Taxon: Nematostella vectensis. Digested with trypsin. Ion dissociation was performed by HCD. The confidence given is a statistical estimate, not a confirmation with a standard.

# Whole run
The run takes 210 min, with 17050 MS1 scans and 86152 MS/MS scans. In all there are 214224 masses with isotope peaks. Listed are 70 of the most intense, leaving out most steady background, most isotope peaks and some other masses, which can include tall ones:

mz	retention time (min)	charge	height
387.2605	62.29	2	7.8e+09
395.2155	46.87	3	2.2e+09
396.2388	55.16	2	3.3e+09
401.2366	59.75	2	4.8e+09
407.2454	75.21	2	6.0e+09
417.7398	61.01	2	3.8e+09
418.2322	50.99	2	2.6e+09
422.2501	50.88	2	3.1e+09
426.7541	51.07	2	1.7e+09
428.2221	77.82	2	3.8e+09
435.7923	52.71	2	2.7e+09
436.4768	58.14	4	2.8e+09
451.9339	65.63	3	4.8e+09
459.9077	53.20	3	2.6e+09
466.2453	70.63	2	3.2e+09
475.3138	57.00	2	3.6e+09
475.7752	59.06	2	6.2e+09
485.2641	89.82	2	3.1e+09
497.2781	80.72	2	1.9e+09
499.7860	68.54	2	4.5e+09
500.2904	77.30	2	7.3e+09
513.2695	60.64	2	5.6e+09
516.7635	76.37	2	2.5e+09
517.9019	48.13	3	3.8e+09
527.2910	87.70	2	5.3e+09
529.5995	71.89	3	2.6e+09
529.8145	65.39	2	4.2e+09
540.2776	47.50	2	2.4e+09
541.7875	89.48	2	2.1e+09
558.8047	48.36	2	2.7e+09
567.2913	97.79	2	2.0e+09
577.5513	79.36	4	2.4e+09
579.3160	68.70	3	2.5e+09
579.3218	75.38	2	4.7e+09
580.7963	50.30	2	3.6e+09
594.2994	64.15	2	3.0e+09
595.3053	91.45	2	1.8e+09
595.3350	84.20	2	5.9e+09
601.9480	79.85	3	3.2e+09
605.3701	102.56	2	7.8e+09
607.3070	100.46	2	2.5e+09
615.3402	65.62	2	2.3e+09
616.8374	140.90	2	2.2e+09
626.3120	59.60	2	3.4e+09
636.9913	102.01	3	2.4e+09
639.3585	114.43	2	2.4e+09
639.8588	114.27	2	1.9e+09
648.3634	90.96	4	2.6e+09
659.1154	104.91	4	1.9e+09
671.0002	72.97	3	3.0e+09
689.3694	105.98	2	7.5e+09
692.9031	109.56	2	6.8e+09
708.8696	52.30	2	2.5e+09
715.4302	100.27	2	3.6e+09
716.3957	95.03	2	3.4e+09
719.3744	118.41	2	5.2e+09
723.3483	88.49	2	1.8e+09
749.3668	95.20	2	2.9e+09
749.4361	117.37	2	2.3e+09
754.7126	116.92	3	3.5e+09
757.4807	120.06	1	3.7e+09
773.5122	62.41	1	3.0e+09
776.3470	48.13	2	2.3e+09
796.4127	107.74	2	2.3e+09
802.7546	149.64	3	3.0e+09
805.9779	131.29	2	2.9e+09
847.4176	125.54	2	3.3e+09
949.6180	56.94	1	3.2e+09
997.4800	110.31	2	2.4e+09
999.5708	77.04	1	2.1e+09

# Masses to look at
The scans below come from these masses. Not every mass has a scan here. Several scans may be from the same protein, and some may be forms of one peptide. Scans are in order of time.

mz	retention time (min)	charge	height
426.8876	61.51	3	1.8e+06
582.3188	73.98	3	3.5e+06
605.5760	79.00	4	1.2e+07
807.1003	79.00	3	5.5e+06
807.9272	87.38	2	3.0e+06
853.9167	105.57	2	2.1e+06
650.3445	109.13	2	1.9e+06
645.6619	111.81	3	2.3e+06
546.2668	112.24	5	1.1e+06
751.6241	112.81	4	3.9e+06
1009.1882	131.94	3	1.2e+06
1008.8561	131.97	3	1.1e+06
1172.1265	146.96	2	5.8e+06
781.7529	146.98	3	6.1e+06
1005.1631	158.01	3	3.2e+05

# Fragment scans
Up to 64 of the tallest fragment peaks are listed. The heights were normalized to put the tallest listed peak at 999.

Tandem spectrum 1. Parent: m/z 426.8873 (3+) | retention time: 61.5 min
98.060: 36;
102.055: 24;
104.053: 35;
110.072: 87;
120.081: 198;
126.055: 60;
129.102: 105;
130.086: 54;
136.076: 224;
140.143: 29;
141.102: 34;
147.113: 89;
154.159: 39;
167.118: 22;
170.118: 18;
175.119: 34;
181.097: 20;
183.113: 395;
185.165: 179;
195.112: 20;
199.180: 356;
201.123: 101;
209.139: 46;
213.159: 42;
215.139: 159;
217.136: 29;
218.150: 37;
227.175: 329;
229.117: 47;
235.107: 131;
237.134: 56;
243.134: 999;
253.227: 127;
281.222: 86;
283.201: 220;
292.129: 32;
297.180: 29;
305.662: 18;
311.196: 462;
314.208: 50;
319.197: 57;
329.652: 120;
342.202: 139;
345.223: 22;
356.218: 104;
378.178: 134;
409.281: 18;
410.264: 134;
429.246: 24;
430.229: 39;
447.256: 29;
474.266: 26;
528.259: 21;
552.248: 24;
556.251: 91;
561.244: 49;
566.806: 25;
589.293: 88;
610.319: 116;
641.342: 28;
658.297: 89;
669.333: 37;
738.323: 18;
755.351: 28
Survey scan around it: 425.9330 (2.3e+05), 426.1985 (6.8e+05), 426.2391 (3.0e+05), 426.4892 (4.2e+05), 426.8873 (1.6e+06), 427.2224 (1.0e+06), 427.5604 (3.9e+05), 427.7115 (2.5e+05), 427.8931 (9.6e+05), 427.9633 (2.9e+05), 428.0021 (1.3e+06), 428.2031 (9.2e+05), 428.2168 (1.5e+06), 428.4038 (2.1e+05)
Possible identities: {"HVFDGLYQTAK": "99%"}
Fragment matches: y1 (147.113); y2 (218.150); y3 (319.197); y4 (447.256); y5 (610.319); y5(2+) (305.662); b2 (237.134); b5 (556.251); b6 (669.333); y1-H2O (129.102); y1-NH3 (130.086); y2-NH3 (201.123); y4-H2O (429.246); y4-NH3 (430.229); a2 (209.139); a5 (528.259); a6 (641.342); imm(H) (110.072); imm(F) (120.081); imm(Y) (136.076)

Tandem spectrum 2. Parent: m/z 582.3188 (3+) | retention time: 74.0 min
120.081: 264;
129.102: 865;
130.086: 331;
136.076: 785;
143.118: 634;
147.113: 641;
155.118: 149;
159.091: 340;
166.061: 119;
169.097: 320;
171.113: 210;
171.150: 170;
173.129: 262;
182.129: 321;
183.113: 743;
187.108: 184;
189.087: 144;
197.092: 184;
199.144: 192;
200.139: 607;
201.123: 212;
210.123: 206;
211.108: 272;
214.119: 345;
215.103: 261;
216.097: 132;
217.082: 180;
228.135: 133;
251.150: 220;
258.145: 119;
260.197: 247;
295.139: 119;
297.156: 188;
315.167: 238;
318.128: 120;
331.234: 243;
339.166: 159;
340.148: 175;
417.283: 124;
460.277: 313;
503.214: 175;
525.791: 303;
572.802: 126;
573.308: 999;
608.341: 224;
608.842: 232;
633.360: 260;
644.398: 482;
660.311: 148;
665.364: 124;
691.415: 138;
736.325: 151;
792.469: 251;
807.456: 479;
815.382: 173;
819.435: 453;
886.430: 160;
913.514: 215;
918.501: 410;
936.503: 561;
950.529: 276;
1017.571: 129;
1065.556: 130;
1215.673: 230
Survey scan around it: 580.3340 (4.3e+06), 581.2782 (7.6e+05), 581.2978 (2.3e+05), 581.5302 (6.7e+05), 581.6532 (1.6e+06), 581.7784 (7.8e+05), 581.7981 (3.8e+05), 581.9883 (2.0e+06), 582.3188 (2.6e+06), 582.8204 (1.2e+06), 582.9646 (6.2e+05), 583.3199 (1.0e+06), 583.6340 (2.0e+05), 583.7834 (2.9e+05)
Possible identities: {"VNTVNPTVVWTDAAKK with an M+2 precursor": "98%"}
Fragment matches: y1 (147.113); y4 (417.283); y6 (633.360); y7 (819.435); y8 (918.501); y9 (1017.571); y11 (1215.673); y11(2+) (608.341); y12(2+) (665.364); b2 (214.119); b3 (315.167); y1-H2O (129.102); y1-NH3 (130.086); y5-NH3(2+) (258.145); b2-NH3 (197.092); b3-H2O (297.156); imm(W) (159.091); y11(2+) iso1 (608.842)

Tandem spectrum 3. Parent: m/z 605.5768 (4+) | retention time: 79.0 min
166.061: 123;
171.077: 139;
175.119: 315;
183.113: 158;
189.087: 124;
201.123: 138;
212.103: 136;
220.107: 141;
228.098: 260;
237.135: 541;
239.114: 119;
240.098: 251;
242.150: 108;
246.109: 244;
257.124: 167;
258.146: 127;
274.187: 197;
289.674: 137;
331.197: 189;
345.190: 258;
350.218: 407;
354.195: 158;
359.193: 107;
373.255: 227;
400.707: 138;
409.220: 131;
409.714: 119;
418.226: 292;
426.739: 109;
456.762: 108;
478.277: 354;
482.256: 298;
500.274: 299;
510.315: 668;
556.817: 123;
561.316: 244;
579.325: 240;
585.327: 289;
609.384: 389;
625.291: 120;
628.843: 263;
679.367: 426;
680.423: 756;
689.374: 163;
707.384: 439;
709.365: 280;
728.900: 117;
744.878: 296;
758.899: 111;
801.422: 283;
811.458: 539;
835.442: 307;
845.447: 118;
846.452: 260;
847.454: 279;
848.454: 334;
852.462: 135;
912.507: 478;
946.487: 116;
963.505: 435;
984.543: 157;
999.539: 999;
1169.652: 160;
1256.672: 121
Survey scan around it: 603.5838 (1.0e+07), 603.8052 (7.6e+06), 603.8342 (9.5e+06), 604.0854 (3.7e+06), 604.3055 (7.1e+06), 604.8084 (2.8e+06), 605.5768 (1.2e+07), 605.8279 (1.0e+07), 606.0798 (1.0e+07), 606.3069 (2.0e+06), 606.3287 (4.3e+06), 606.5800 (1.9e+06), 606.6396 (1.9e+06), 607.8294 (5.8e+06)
Possible identities: {"VHLQTQQQVTSGLSTMAVHVVR": "99%"}
Fragment matches: y1 (175.119); y2 (274.187); y3 (373.255); y4 (510.315); y5 (609.384); y6 (680.423); y7 (811.458); y8 (912.507); y8(2+) (456.762); y9 (999.539); y9(2+) (500.274); y10(2+) (556.817); y11 (1169.652); y11(2+) (585.327); y12 (1256.672); y12(2+) (628.843); y13(2+) (679.367); y14(2+) (728.900); b2 (237.135); b3 (350.218); b4 (478.277); b5 (579.325); b6 (707.384); b6(2+) (354.195); b7 (835.442); b7(2+) (418.226); b8 (963.505); b8(2+) (482.256); y16-NH3(2+) (848.454); b5-H2O (561.316); b6-H2O (689.374); b6-H2O(2+) (345.190); b7-H2O(2+) (409.220); b7-NH3(2+) (409.714); internal TS-H2O (171.077); internal VT-H2O (183.113); internal TS (189.087); internal VT (201.123); internal TSG-H2O (228.098); internal LQ (242.150); internal TSG (246.109); internal QQ (257.124); internal SGL (258.146); internal TSGL (359.193)

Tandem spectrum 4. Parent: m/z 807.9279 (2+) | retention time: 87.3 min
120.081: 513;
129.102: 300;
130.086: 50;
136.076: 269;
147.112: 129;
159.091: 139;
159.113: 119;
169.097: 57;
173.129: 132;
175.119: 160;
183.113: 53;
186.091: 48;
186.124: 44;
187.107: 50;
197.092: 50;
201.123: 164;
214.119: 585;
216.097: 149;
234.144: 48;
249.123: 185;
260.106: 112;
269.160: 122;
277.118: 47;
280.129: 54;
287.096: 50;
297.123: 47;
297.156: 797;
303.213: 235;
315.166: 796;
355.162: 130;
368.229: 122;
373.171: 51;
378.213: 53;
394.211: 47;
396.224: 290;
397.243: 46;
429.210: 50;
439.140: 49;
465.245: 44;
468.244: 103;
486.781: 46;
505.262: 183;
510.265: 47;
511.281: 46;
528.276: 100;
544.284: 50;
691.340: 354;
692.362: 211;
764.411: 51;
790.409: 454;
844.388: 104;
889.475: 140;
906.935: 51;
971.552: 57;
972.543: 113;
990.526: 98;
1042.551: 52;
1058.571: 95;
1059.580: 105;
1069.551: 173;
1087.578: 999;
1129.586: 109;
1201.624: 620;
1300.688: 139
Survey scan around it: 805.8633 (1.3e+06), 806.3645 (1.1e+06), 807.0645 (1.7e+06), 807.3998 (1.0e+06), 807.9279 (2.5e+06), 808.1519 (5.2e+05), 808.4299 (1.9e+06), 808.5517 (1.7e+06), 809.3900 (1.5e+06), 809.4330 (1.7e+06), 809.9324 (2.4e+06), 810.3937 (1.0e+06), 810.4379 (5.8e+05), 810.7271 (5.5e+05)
Possible identities: {"VNTVNPTVVWTDAAK": "99%"}
Fragment matches: y1 (147.112); y5 (505.262); y6 (691.340); y7 (790.409); y8 (889.475); y9 (990.526); y10 (1087.578); y11 (1201.624); y12 (1300.688); b2 (214.119); b3 (315.166); b5 (528.276); y1-H2O (129.102); y1-NH3 (130.086); y2-NH3 (201.123); y13-H2O(2+) (692.362); b2-NH3 (197.092); b3-H2O (297.156); b4-H2O (396.224); b5-H2O (510.265); a2 (186.124); internal NT (216.097); internal PTVV (397.243); internal NTVN (429.210); imm(W) (159.091)

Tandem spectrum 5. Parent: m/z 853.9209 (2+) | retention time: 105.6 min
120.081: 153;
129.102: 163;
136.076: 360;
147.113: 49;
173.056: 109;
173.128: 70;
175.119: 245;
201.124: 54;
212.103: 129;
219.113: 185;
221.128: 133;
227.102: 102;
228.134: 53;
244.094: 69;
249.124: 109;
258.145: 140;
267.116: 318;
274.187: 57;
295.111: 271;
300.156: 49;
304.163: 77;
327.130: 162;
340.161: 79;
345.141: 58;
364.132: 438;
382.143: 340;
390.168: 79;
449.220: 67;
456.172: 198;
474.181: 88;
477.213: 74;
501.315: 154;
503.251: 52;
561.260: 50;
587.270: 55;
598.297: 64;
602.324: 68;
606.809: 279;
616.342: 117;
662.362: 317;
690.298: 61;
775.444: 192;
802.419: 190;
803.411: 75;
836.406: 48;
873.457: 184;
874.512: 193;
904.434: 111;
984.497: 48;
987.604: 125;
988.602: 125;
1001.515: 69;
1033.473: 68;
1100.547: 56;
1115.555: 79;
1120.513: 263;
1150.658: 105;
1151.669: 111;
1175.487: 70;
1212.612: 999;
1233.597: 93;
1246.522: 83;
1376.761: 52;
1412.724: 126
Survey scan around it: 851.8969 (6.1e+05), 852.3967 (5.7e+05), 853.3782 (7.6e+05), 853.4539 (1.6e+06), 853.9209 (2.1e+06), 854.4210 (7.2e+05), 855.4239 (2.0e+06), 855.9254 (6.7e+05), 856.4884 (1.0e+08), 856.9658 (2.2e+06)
Possible identities: {"YMSLPNQAWDNIVR": "99%"}
Fragment matches: y1 (175.119); y2 (274.187); y4 (501.315); y5 (616.342); y6 (802.419); y7 (873.457); y8 (1001.515); y9 (1115.555); y10 (1212.612); y10(2+) (606.809); y12 (1412.724); b2 (295.111); b3 (382.143); y8-NH3 (984.497); y10-NH3(2+) (598.297); b3-H2O (364.132); b4-H2O (477.213); a2 (267.116); internal SL-CO (173.128); internal SL (201.124); internal PN (212.103); internal NI (228.134); internal PNQ (340.161); imm(Y) (136.076)

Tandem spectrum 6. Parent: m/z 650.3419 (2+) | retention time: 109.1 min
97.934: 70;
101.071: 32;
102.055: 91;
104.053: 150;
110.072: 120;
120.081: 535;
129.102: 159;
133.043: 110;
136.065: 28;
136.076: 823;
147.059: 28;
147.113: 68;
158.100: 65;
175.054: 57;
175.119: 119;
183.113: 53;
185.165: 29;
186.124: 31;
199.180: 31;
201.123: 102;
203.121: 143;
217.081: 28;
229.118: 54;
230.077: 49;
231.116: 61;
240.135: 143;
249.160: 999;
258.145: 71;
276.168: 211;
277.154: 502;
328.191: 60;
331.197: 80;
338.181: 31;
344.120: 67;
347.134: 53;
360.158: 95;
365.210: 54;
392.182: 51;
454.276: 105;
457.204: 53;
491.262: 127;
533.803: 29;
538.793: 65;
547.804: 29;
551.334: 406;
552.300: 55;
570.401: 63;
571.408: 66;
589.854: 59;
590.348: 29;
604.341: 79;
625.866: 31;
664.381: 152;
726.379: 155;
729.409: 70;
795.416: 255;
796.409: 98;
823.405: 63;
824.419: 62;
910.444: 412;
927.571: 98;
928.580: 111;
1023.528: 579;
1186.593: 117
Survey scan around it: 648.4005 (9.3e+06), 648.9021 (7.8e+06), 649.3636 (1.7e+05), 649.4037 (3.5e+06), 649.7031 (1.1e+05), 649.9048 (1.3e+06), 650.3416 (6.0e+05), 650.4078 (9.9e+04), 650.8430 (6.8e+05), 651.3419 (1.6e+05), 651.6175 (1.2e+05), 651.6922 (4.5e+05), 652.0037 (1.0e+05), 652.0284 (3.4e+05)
Possible identities: {"IYLDMLNVYR": "99%"}
Fragment matches: y1 (175.119); y2 (338.181); y5 (664.381); y6 (795.416); y7 (910.444); y8 (1023.528); y9 (1186.593); b2 (277.154); a2 (249.160); internal LD-CO (201.123); internal LD (229.118); internal LDM (360.158); internal YLD (392.182); imm(M) (104.053); imm(Y) (136.076)

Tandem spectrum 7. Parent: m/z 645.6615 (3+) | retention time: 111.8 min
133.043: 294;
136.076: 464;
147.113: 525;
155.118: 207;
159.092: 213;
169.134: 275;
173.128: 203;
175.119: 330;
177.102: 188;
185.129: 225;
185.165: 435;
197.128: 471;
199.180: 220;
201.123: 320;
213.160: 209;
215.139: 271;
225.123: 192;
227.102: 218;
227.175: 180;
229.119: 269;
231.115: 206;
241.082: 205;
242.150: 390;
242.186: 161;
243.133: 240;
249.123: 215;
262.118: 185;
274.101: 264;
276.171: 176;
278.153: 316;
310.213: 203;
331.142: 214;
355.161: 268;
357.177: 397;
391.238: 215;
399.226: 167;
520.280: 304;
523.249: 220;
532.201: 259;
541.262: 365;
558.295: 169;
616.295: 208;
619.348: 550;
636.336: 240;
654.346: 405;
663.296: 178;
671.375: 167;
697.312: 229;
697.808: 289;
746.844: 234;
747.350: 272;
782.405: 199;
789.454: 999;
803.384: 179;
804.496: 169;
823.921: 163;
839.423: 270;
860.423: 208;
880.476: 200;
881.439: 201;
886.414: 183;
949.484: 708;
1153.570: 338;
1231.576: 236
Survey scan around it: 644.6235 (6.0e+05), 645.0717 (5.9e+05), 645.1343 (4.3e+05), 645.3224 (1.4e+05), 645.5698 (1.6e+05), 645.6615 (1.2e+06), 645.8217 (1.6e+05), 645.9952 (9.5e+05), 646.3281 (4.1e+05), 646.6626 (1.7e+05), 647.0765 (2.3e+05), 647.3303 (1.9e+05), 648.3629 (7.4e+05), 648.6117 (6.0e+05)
Possible identities: not identified

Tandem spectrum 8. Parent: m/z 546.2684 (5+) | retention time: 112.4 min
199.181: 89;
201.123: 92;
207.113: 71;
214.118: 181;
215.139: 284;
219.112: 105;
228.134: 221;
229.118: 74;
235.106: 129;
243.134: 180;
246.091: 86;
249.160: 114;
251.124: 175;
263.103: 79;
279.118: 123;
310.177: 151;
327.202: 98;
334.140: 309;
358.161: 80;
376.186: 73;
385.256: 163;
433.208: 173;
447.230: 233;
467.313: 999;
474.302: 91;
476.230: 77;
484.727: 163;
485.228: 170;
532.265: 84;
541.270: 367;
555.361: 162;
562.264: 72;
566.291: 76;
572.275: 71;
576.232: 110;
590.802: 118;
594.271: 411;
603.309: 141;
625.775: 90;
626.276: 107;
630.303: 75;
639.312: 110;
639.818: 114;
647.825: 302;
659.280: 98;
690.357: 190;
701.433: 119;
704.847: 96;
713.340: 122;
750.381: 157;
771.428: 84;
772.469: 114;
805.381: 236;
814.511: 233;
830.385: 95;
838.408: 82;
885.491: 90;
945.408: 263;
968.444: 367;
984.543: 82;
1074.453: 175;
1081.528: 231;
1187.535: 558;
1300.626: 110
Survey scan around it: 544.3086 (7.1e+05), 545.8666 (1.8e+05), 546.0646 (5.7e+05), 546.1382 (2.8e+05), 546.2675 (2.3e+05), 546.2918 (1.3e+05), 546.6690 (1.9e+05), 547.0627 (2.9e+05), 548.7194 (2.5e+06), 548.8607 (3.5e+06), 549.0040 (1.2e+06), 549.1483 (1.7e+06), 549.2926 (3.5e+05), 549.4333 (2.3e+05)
Possible identities: {"LEDVHPFYADLMNVLYDKDHYK with an M+2 precursor": "99%"}
Fragment matches: y2 (310.177); y3 (447.230); y4 (562.264); y5 (690.357); y6 (805.381); y7 (968.444); y7(2+) (484.727); y8 (1081.528); y8(2+) (541.270); y9(2+) (590.802); y10(2+) (647.825); y11(2+) (713.340); b2 (243.134); b3 (358.161); b7 (838.408); b10 (1187.535); b10(2+) (594.271); b11 (1300.626); y8-H2O(2+) (532.265); y10-NH3(2+) (639.312); a2 (215.139); internal DL-CO (201.123); internal YA-CO (207.113); internal NV (214.118); internal DL (229.118); internal YA (235.106); internal MN (246.091); internal NVL (327.202); y7(2+) iso1 (485.228); y10-NH3(2+) iso1 (639.818)

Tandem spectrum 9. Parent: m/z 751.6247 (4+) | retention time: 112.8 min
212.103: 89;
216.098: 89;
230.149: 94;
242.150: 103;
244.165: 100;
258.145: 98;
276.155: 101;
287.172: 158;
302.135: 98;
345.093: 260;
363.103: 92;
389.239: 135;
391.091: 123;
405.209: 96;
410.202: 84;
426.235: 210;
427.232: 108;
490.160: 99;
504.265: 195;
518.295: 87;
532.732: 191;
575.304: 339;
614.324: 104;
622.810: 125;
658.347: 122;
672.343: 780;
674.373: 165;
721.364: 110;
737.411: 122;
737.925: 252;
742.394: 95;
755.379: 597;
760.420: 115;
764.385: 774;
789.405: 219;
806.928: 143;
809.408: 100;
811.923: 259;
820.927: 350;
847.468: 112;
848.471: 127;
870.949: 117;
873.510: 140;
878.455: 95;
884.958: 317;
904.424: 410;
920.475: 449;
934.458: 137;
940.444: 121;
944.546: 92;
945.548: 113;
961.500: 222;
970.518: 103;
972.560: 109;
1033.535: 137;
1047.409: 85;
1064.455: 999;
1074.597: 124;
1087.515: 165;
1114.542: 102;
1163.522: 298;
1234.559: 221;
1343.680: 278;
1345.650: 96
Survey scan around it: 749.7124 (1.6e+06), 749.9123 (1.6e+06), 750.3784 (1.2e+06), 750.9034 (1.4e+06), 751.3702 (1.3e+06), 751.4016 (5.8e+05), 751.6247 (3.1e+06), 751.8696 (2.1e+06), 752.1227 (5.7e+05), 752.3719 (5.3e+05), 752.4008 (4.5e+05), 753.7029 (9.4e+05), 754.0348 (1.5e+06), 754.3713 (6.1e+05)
Possible identities: {"TKADLDSLRDEVPSIQAVC(+57.02)DDVADIEK with an M+1 precursor": "99%"}
Fragment matches: y2 (276.155); y3 (389.239); y4 (504.265); y5 (575.304); y6 (674.373); y7 (789.405); y8 (904.424); y9 (1064.455); y9(2+) (532.732); y10 (1163.522); y11 (1234.559); b2 (230.149); b11(2+) (622.810); b12 (1343.680); b12(2+) (672.343); b14(2+) (764.385); b15(2+) (820.927); b16(2+) (884.958); b17(2+) (920.475); y2-H2O (258.145); b14-H2O(2+) (755.379); b15-H2O(2+) (811.923); b18-NH3(2+) (961.500); internal IQ (242.150); internal C(+57.02)DD (391.091); internal PSIQ (426.235); internal VC(+57.02)DD (490.160)

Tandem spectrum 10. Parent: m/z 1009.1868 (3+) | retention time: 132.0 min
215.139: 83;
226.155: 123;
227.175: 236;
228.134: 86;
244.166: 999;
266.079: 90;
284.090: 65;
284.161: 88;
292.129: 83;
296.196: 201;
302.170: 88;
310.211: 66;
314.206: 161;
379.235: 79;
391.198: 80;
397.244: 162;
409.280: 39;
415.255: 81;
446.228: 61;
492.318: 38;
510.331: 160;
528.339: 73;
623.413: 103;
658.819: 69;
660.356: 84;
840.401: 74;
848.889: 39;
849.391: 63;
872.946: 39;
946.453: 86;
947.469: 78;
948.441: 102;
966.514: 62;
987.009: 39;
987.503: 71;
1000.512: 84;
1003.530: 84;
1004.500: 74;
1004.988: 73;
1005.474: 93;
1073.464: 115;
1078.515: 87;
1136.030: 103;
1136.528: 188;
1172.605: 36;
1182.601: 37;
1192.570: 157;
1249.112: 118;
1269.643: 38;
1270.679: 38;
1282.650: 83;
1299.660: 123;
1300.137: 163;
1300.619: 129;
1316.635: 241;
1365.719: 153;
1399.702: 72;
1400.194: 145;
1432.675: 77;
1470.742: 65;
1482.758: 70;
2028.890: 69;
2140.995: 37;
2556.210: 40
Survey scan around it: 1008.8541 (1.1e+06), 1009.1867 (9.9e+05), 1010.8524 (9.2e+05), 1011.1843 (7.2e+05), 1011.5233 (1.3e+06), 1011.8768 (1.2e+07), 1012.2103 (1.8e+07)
Possible identities: {"LLSLTLLDFIAQHQDPSQTQDTLSDPK with an M+1 precursor": "99%"}
Fragment matches: y2 (244.166); y4 (446.228); y6 (660.356); y9 (1004.500); y12 (1316.635); y12(2+) (658.819); y15(2+) (848.889); y17(2+) (948.441); y18(2+) (1004.988); y19(2+) (1078.515); y20(2+) (1136.030); y21(2+) (1192.570); y22(2+) (1249.112); y25(2+) (1399.702); b2 (227.175); b3 (314.206); b5 (528.339); y2-H2O (226.155); b3-H2O (296.196); b4-H2O (409.280); b5-H2O (510.331); b6-H2O (623.413); internal LT (215.139); internal SLT-H2O (284.161); internal SLT (302.170); internal LSLT (415.255); y15(2+) iso1 (849.391); y20(2+) iso1 (1136.528); y25(2+) iso1 (1400.194)

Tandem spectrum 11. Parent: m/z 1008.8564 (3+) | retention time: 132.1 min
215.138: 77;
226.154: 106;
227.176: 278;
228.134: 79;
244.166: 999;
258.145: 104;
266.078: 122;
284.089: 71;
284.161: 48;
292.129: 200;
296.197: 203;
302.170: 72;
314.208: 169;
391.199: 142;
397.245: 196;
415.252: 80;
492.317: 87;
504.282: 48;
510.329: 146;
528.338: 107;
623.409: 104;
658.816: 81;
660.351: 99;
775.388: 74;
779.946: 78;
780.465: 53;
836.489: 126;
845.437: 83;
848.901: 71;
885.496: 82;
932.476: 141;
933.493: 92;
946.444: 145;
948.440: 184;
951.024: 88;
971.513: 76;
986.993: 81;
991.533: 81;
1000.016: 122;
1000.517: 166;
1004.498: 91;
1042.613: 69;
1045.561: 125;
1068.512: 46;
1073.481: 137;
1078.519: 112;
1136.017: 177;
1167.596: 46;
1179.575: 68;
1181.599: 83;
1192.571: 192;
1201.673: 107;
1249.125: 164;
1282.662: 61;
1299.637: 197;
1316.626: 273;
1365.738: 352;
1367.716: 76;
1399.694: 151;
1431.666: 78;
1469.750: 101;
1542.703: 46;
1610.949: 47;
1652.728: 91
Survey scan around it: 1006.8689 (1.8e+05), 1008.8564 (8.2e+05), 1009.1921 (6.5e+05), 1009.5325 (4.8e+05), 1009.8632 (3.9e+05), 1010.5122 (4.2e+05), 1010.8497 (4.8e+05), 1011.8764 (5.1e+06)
Possible identities: {"LLSLTLLDFIAQHQDPSQTQDTLSDPK": "99%"}
Fragment matches: y2 (244.166); y6 (660.351); y7 (775.388); y9 (1004.498); y12 (1316.626); y12(2+) (658.816); y13 (1431.666); y15(2+) (848.901); y17(2+) (948.440); y19(2+) (1078.519); y20(2+) (1136.017); y21(2+) (1192.571); y22(2+) (1249.125); y23(2+) (1299.637); y25(2+) (1399.694); b2 (227.176); b3 (314.208); b5 (528.338); y2-H2O (226.154); y14-NH3 (1542.703); b3-H2O (296.197); b5-H2O (510.329); b6-H2O (623.409); internal LT (215.138); internal SLT-H2O (284.161); internal SLT (302.170); internal LSLT (415.252)

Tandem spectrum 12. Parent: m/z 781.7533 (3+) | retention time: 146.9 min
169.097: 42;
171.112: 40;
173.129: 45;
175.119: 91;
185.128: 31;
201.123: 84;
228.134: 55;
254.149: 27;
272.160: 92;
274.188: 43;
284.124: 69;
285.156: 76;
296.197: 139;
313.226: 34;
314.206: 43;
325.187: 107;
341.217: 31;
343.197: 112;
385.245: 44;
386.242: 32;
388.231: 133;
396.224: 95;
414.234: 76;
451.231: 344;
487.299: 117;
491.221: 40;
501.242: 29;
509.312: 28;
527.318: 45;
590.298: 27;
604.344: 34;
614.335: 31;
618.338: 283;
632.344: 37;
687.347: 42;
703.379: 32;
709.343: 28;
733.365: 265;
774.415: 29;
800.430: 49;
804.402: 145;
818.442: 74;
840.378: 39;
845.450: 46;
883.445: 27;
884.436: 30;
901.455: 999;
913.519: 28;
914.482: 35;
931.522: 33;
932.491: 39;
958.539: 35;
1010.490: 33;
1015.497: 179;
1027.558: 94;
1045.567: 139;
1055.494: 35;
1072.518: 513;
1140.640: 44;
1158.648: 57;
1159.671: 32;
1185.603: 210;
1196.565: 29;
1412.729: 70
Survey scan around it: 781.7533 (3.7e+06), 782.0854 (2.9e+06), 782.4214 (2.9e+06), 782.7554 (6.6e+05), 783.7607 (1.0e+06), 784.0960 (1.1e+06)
Possible identities: {"ISLAAASGFLGGILGNPADMVNVR": "99%"}
Fragment matches: y1 (175.119); y2 (274.188); y3 (388.231); y4 (487.299); y5 (618.338); y6 (733.365); y7 (804.402); y8 (901.455); y8(2+) (451.231); y9 (1015.497); y10 (1072.518); y11 (1185.603); y14 (1412.729); b2 (201.123); b3 (314.206); b4 (385.245); b6 (527.318); b9 (818.442); b10 (931.522); b12 (1045.567); b13 (1158.648); y8-H2O (883.445); y8-NH3 (884.436); y10-NH3 (1055.494); b3-H2O (296.197); b6-H2O (509.312); b9-H2O (800.430); b10-H2O (913.519); b12-H2O (1027.558); b13-H2O (1140.640); a2 (173.129); internal PA (169.097); internal LG (171.112); internal LA (185.128); internal LGG (228.134); internal SLA-H2O (254.149); internal SLA (272.160); internal PAD (284.124); internal LGN (285.156); internal LGGI (341.217); internal SLAA (343.197)

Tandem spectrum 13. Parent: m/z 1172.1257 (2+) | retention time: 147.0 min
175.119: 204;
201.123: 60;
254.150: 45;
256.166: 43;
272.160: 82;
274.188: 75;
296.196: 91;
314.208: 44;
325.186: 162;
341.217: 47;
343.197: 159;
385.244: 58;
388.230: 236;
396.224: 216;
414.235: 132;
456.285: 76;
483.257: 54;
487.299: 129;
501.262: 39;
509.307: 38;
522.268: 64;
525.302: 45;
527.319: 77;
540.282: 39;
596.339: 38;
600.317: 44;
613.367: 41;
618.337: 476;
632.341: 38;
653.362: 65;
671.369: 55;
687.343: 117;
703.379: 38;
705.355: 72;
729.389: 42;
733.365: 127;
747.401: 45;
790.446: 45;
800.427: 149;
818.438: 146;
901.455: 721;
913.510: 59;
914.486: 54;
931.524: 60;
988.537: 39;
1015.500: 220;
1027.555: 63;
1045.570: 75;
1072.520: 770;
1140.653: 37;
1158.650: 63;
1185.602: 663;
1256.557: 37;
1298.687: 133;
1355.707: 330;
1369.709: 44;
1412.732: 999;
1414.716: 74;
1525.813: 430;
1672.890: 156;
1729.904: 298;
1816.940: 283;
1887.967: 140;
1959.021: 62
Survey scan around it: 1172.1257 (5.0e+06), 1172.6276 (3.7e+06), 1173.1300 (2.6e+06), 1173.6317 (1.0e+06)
The same neutral mass as scan 12, in a different charge state and at about the same time. Recurring here: scan 12's y4, y5, y6, y8, y9, y10, y11 and y14.
Possible identities: {"ISLAAASGFLGGILGNPADMVNVR": "99%"}
Fragment matches: y1 (175.119); y2 (274.188); y3 (388.230); y4 (487.299); y5 (618.337); y6 (733.365); y8 (901.455); y9 (1015.500); y10 (1072.520); y11 (1185.602); y12 (1298.687); y13 (1355.707); y14 (1412.732); y15 (1525.813); y16 (1672.890); y17 (1729.904); y18 (1816.940); y19 (1887.967); y20 (1959.021); b2 (201.123); b3 (314.208); b4 (385.244); b5 (456.285); b6 (527.319); b8 (671.369); b9 (818.438); b10 (931.524); b11 (988.537); b12 (1045.570); b13 (1158.650); b3-H2O (296.196); b6-H2O (509.307); b7-H2O (596.339); b8-H2O (653.362); b9-H2O (800.427); b10-H2O (913.510); b12-H2O (1027.555); a9 (790.446); internal SLA-H2O (254.150); internal LAA (256.166); internal SLA (272.160); internal LGGI (341.217); internal SLAA (343.197)

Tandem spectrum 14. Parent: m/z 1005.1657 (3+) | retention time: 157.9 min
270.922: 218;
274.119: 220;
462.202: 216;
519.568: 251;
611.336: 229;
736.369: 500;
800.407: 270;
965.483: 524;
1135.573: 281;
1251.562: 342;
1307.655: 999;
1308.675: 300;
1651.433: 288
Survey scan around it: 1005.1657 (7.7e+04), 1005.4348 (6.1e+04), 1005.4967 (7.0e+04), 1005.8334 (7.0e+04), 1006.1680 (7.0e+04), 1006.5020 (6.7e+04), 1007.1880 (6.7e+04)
Possible identities: {"DNMVTHFTASFIAGTIATGITQPFDVMK": "60%", "none of these": "40%"}
Fragment matches: y6 (736.369); y8 (965.483); y10 (1135.573); y12 (1307.655); b11 (1251.562)

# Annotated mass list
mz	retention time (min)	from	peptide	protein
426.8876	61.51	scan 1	HVFDGLYQTAK	Mitochondrial dicarboxylate carrier (A7SH35)
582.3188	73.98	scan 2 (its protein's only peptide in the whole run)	VNTVNPTVVWTDAAKK with an M+2 precursor	L-xylulose reductase (A7S0F0) (rests on one peptide)
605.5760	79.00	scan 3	VHLQTQQQVTSGLSTMAVHVVR	Mitochondrial dicarboxylate carrier (A7SH35)
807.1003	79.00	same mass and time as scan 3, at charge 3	VHLQTQQQVTSGLSTMAVHVVR	Mitochondrial dicarboxylate carrier (A7SH35)
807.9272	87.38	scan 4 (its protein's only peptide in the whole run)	VNTVNPTVVWTDAAK	L-xylulose reductase (A7S0F0) (rests on one peptide)
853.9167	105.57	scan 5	YMSLPNQAWDNIVR	Exportin-1 (A7RWU3)
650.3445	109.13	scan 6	IYLDMLNVYR	Exportin-1 (A7RWU3)
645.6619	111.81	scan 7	no label	-
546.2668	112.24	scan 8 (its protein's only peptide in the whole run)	LEDVHPFYADLMNVLYDKDHYK with an M+2 precursor	Nucleolar GTP-binding protein 1 (A7RHM9) (rests on one peptide)
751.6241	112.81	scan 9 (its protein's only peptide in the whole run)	TKADLDSLRDEVPSIQAVC(+57.02)DDVADIEK with an M+1 precursor	L-xylulose reductase (A7S0F0) (rests on one peptide)
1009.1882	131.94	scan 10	LLSLTLLDFIAQHQDPSQTQDTLSDPK with an M+1 precursor	Protein FAM91A1 (A7RMC1)
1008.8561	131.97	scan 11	LLSLTLLDFIAQHQDPSQTQDTLSDPK	Protein FAM91A1 (A7RMC1)
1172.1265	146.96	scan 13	ISLAAASGFLGGILGNPADMVNVR	Mitochondrial dicarboxylate carrier (A7SH35)
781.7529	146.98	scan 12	ISLAAASGFLGGILGNPADMVNVR	Mitochondrial dicarboxylate carrier (A7SH35)
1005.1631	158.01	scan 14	DNMVTHFTASFIAGTIATGITQPFDVMK (uncertain)	Mitochondrial dicarboxylate carrier (A7SH35), if the peptide is right

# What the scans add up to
- Scans 1, 3, 12 and 13: 3 peptides of Mitochondrial dicarboxylate carrier (NEMVEDRAFT_v1g189804, A7SH35). These scans cover residues 45-66, 115-138 and 155-165 of its 299 residues. Scan 14 may belong here too.
- Scans 2, 4 and 9: 3 peptides of L-xylulose reductase (NEMVEDRAFT_v1g23923, A7S0F0). These scans cover residues 40-66 and 174-189 of its 210 residues.
- Scans 5 and 6: 2 peptides of Exportin-1 (NEMVEDRAFT_v1g182854, A7RWU3). These scans cover residues 660-673 and 716-725 of its 1076 residues.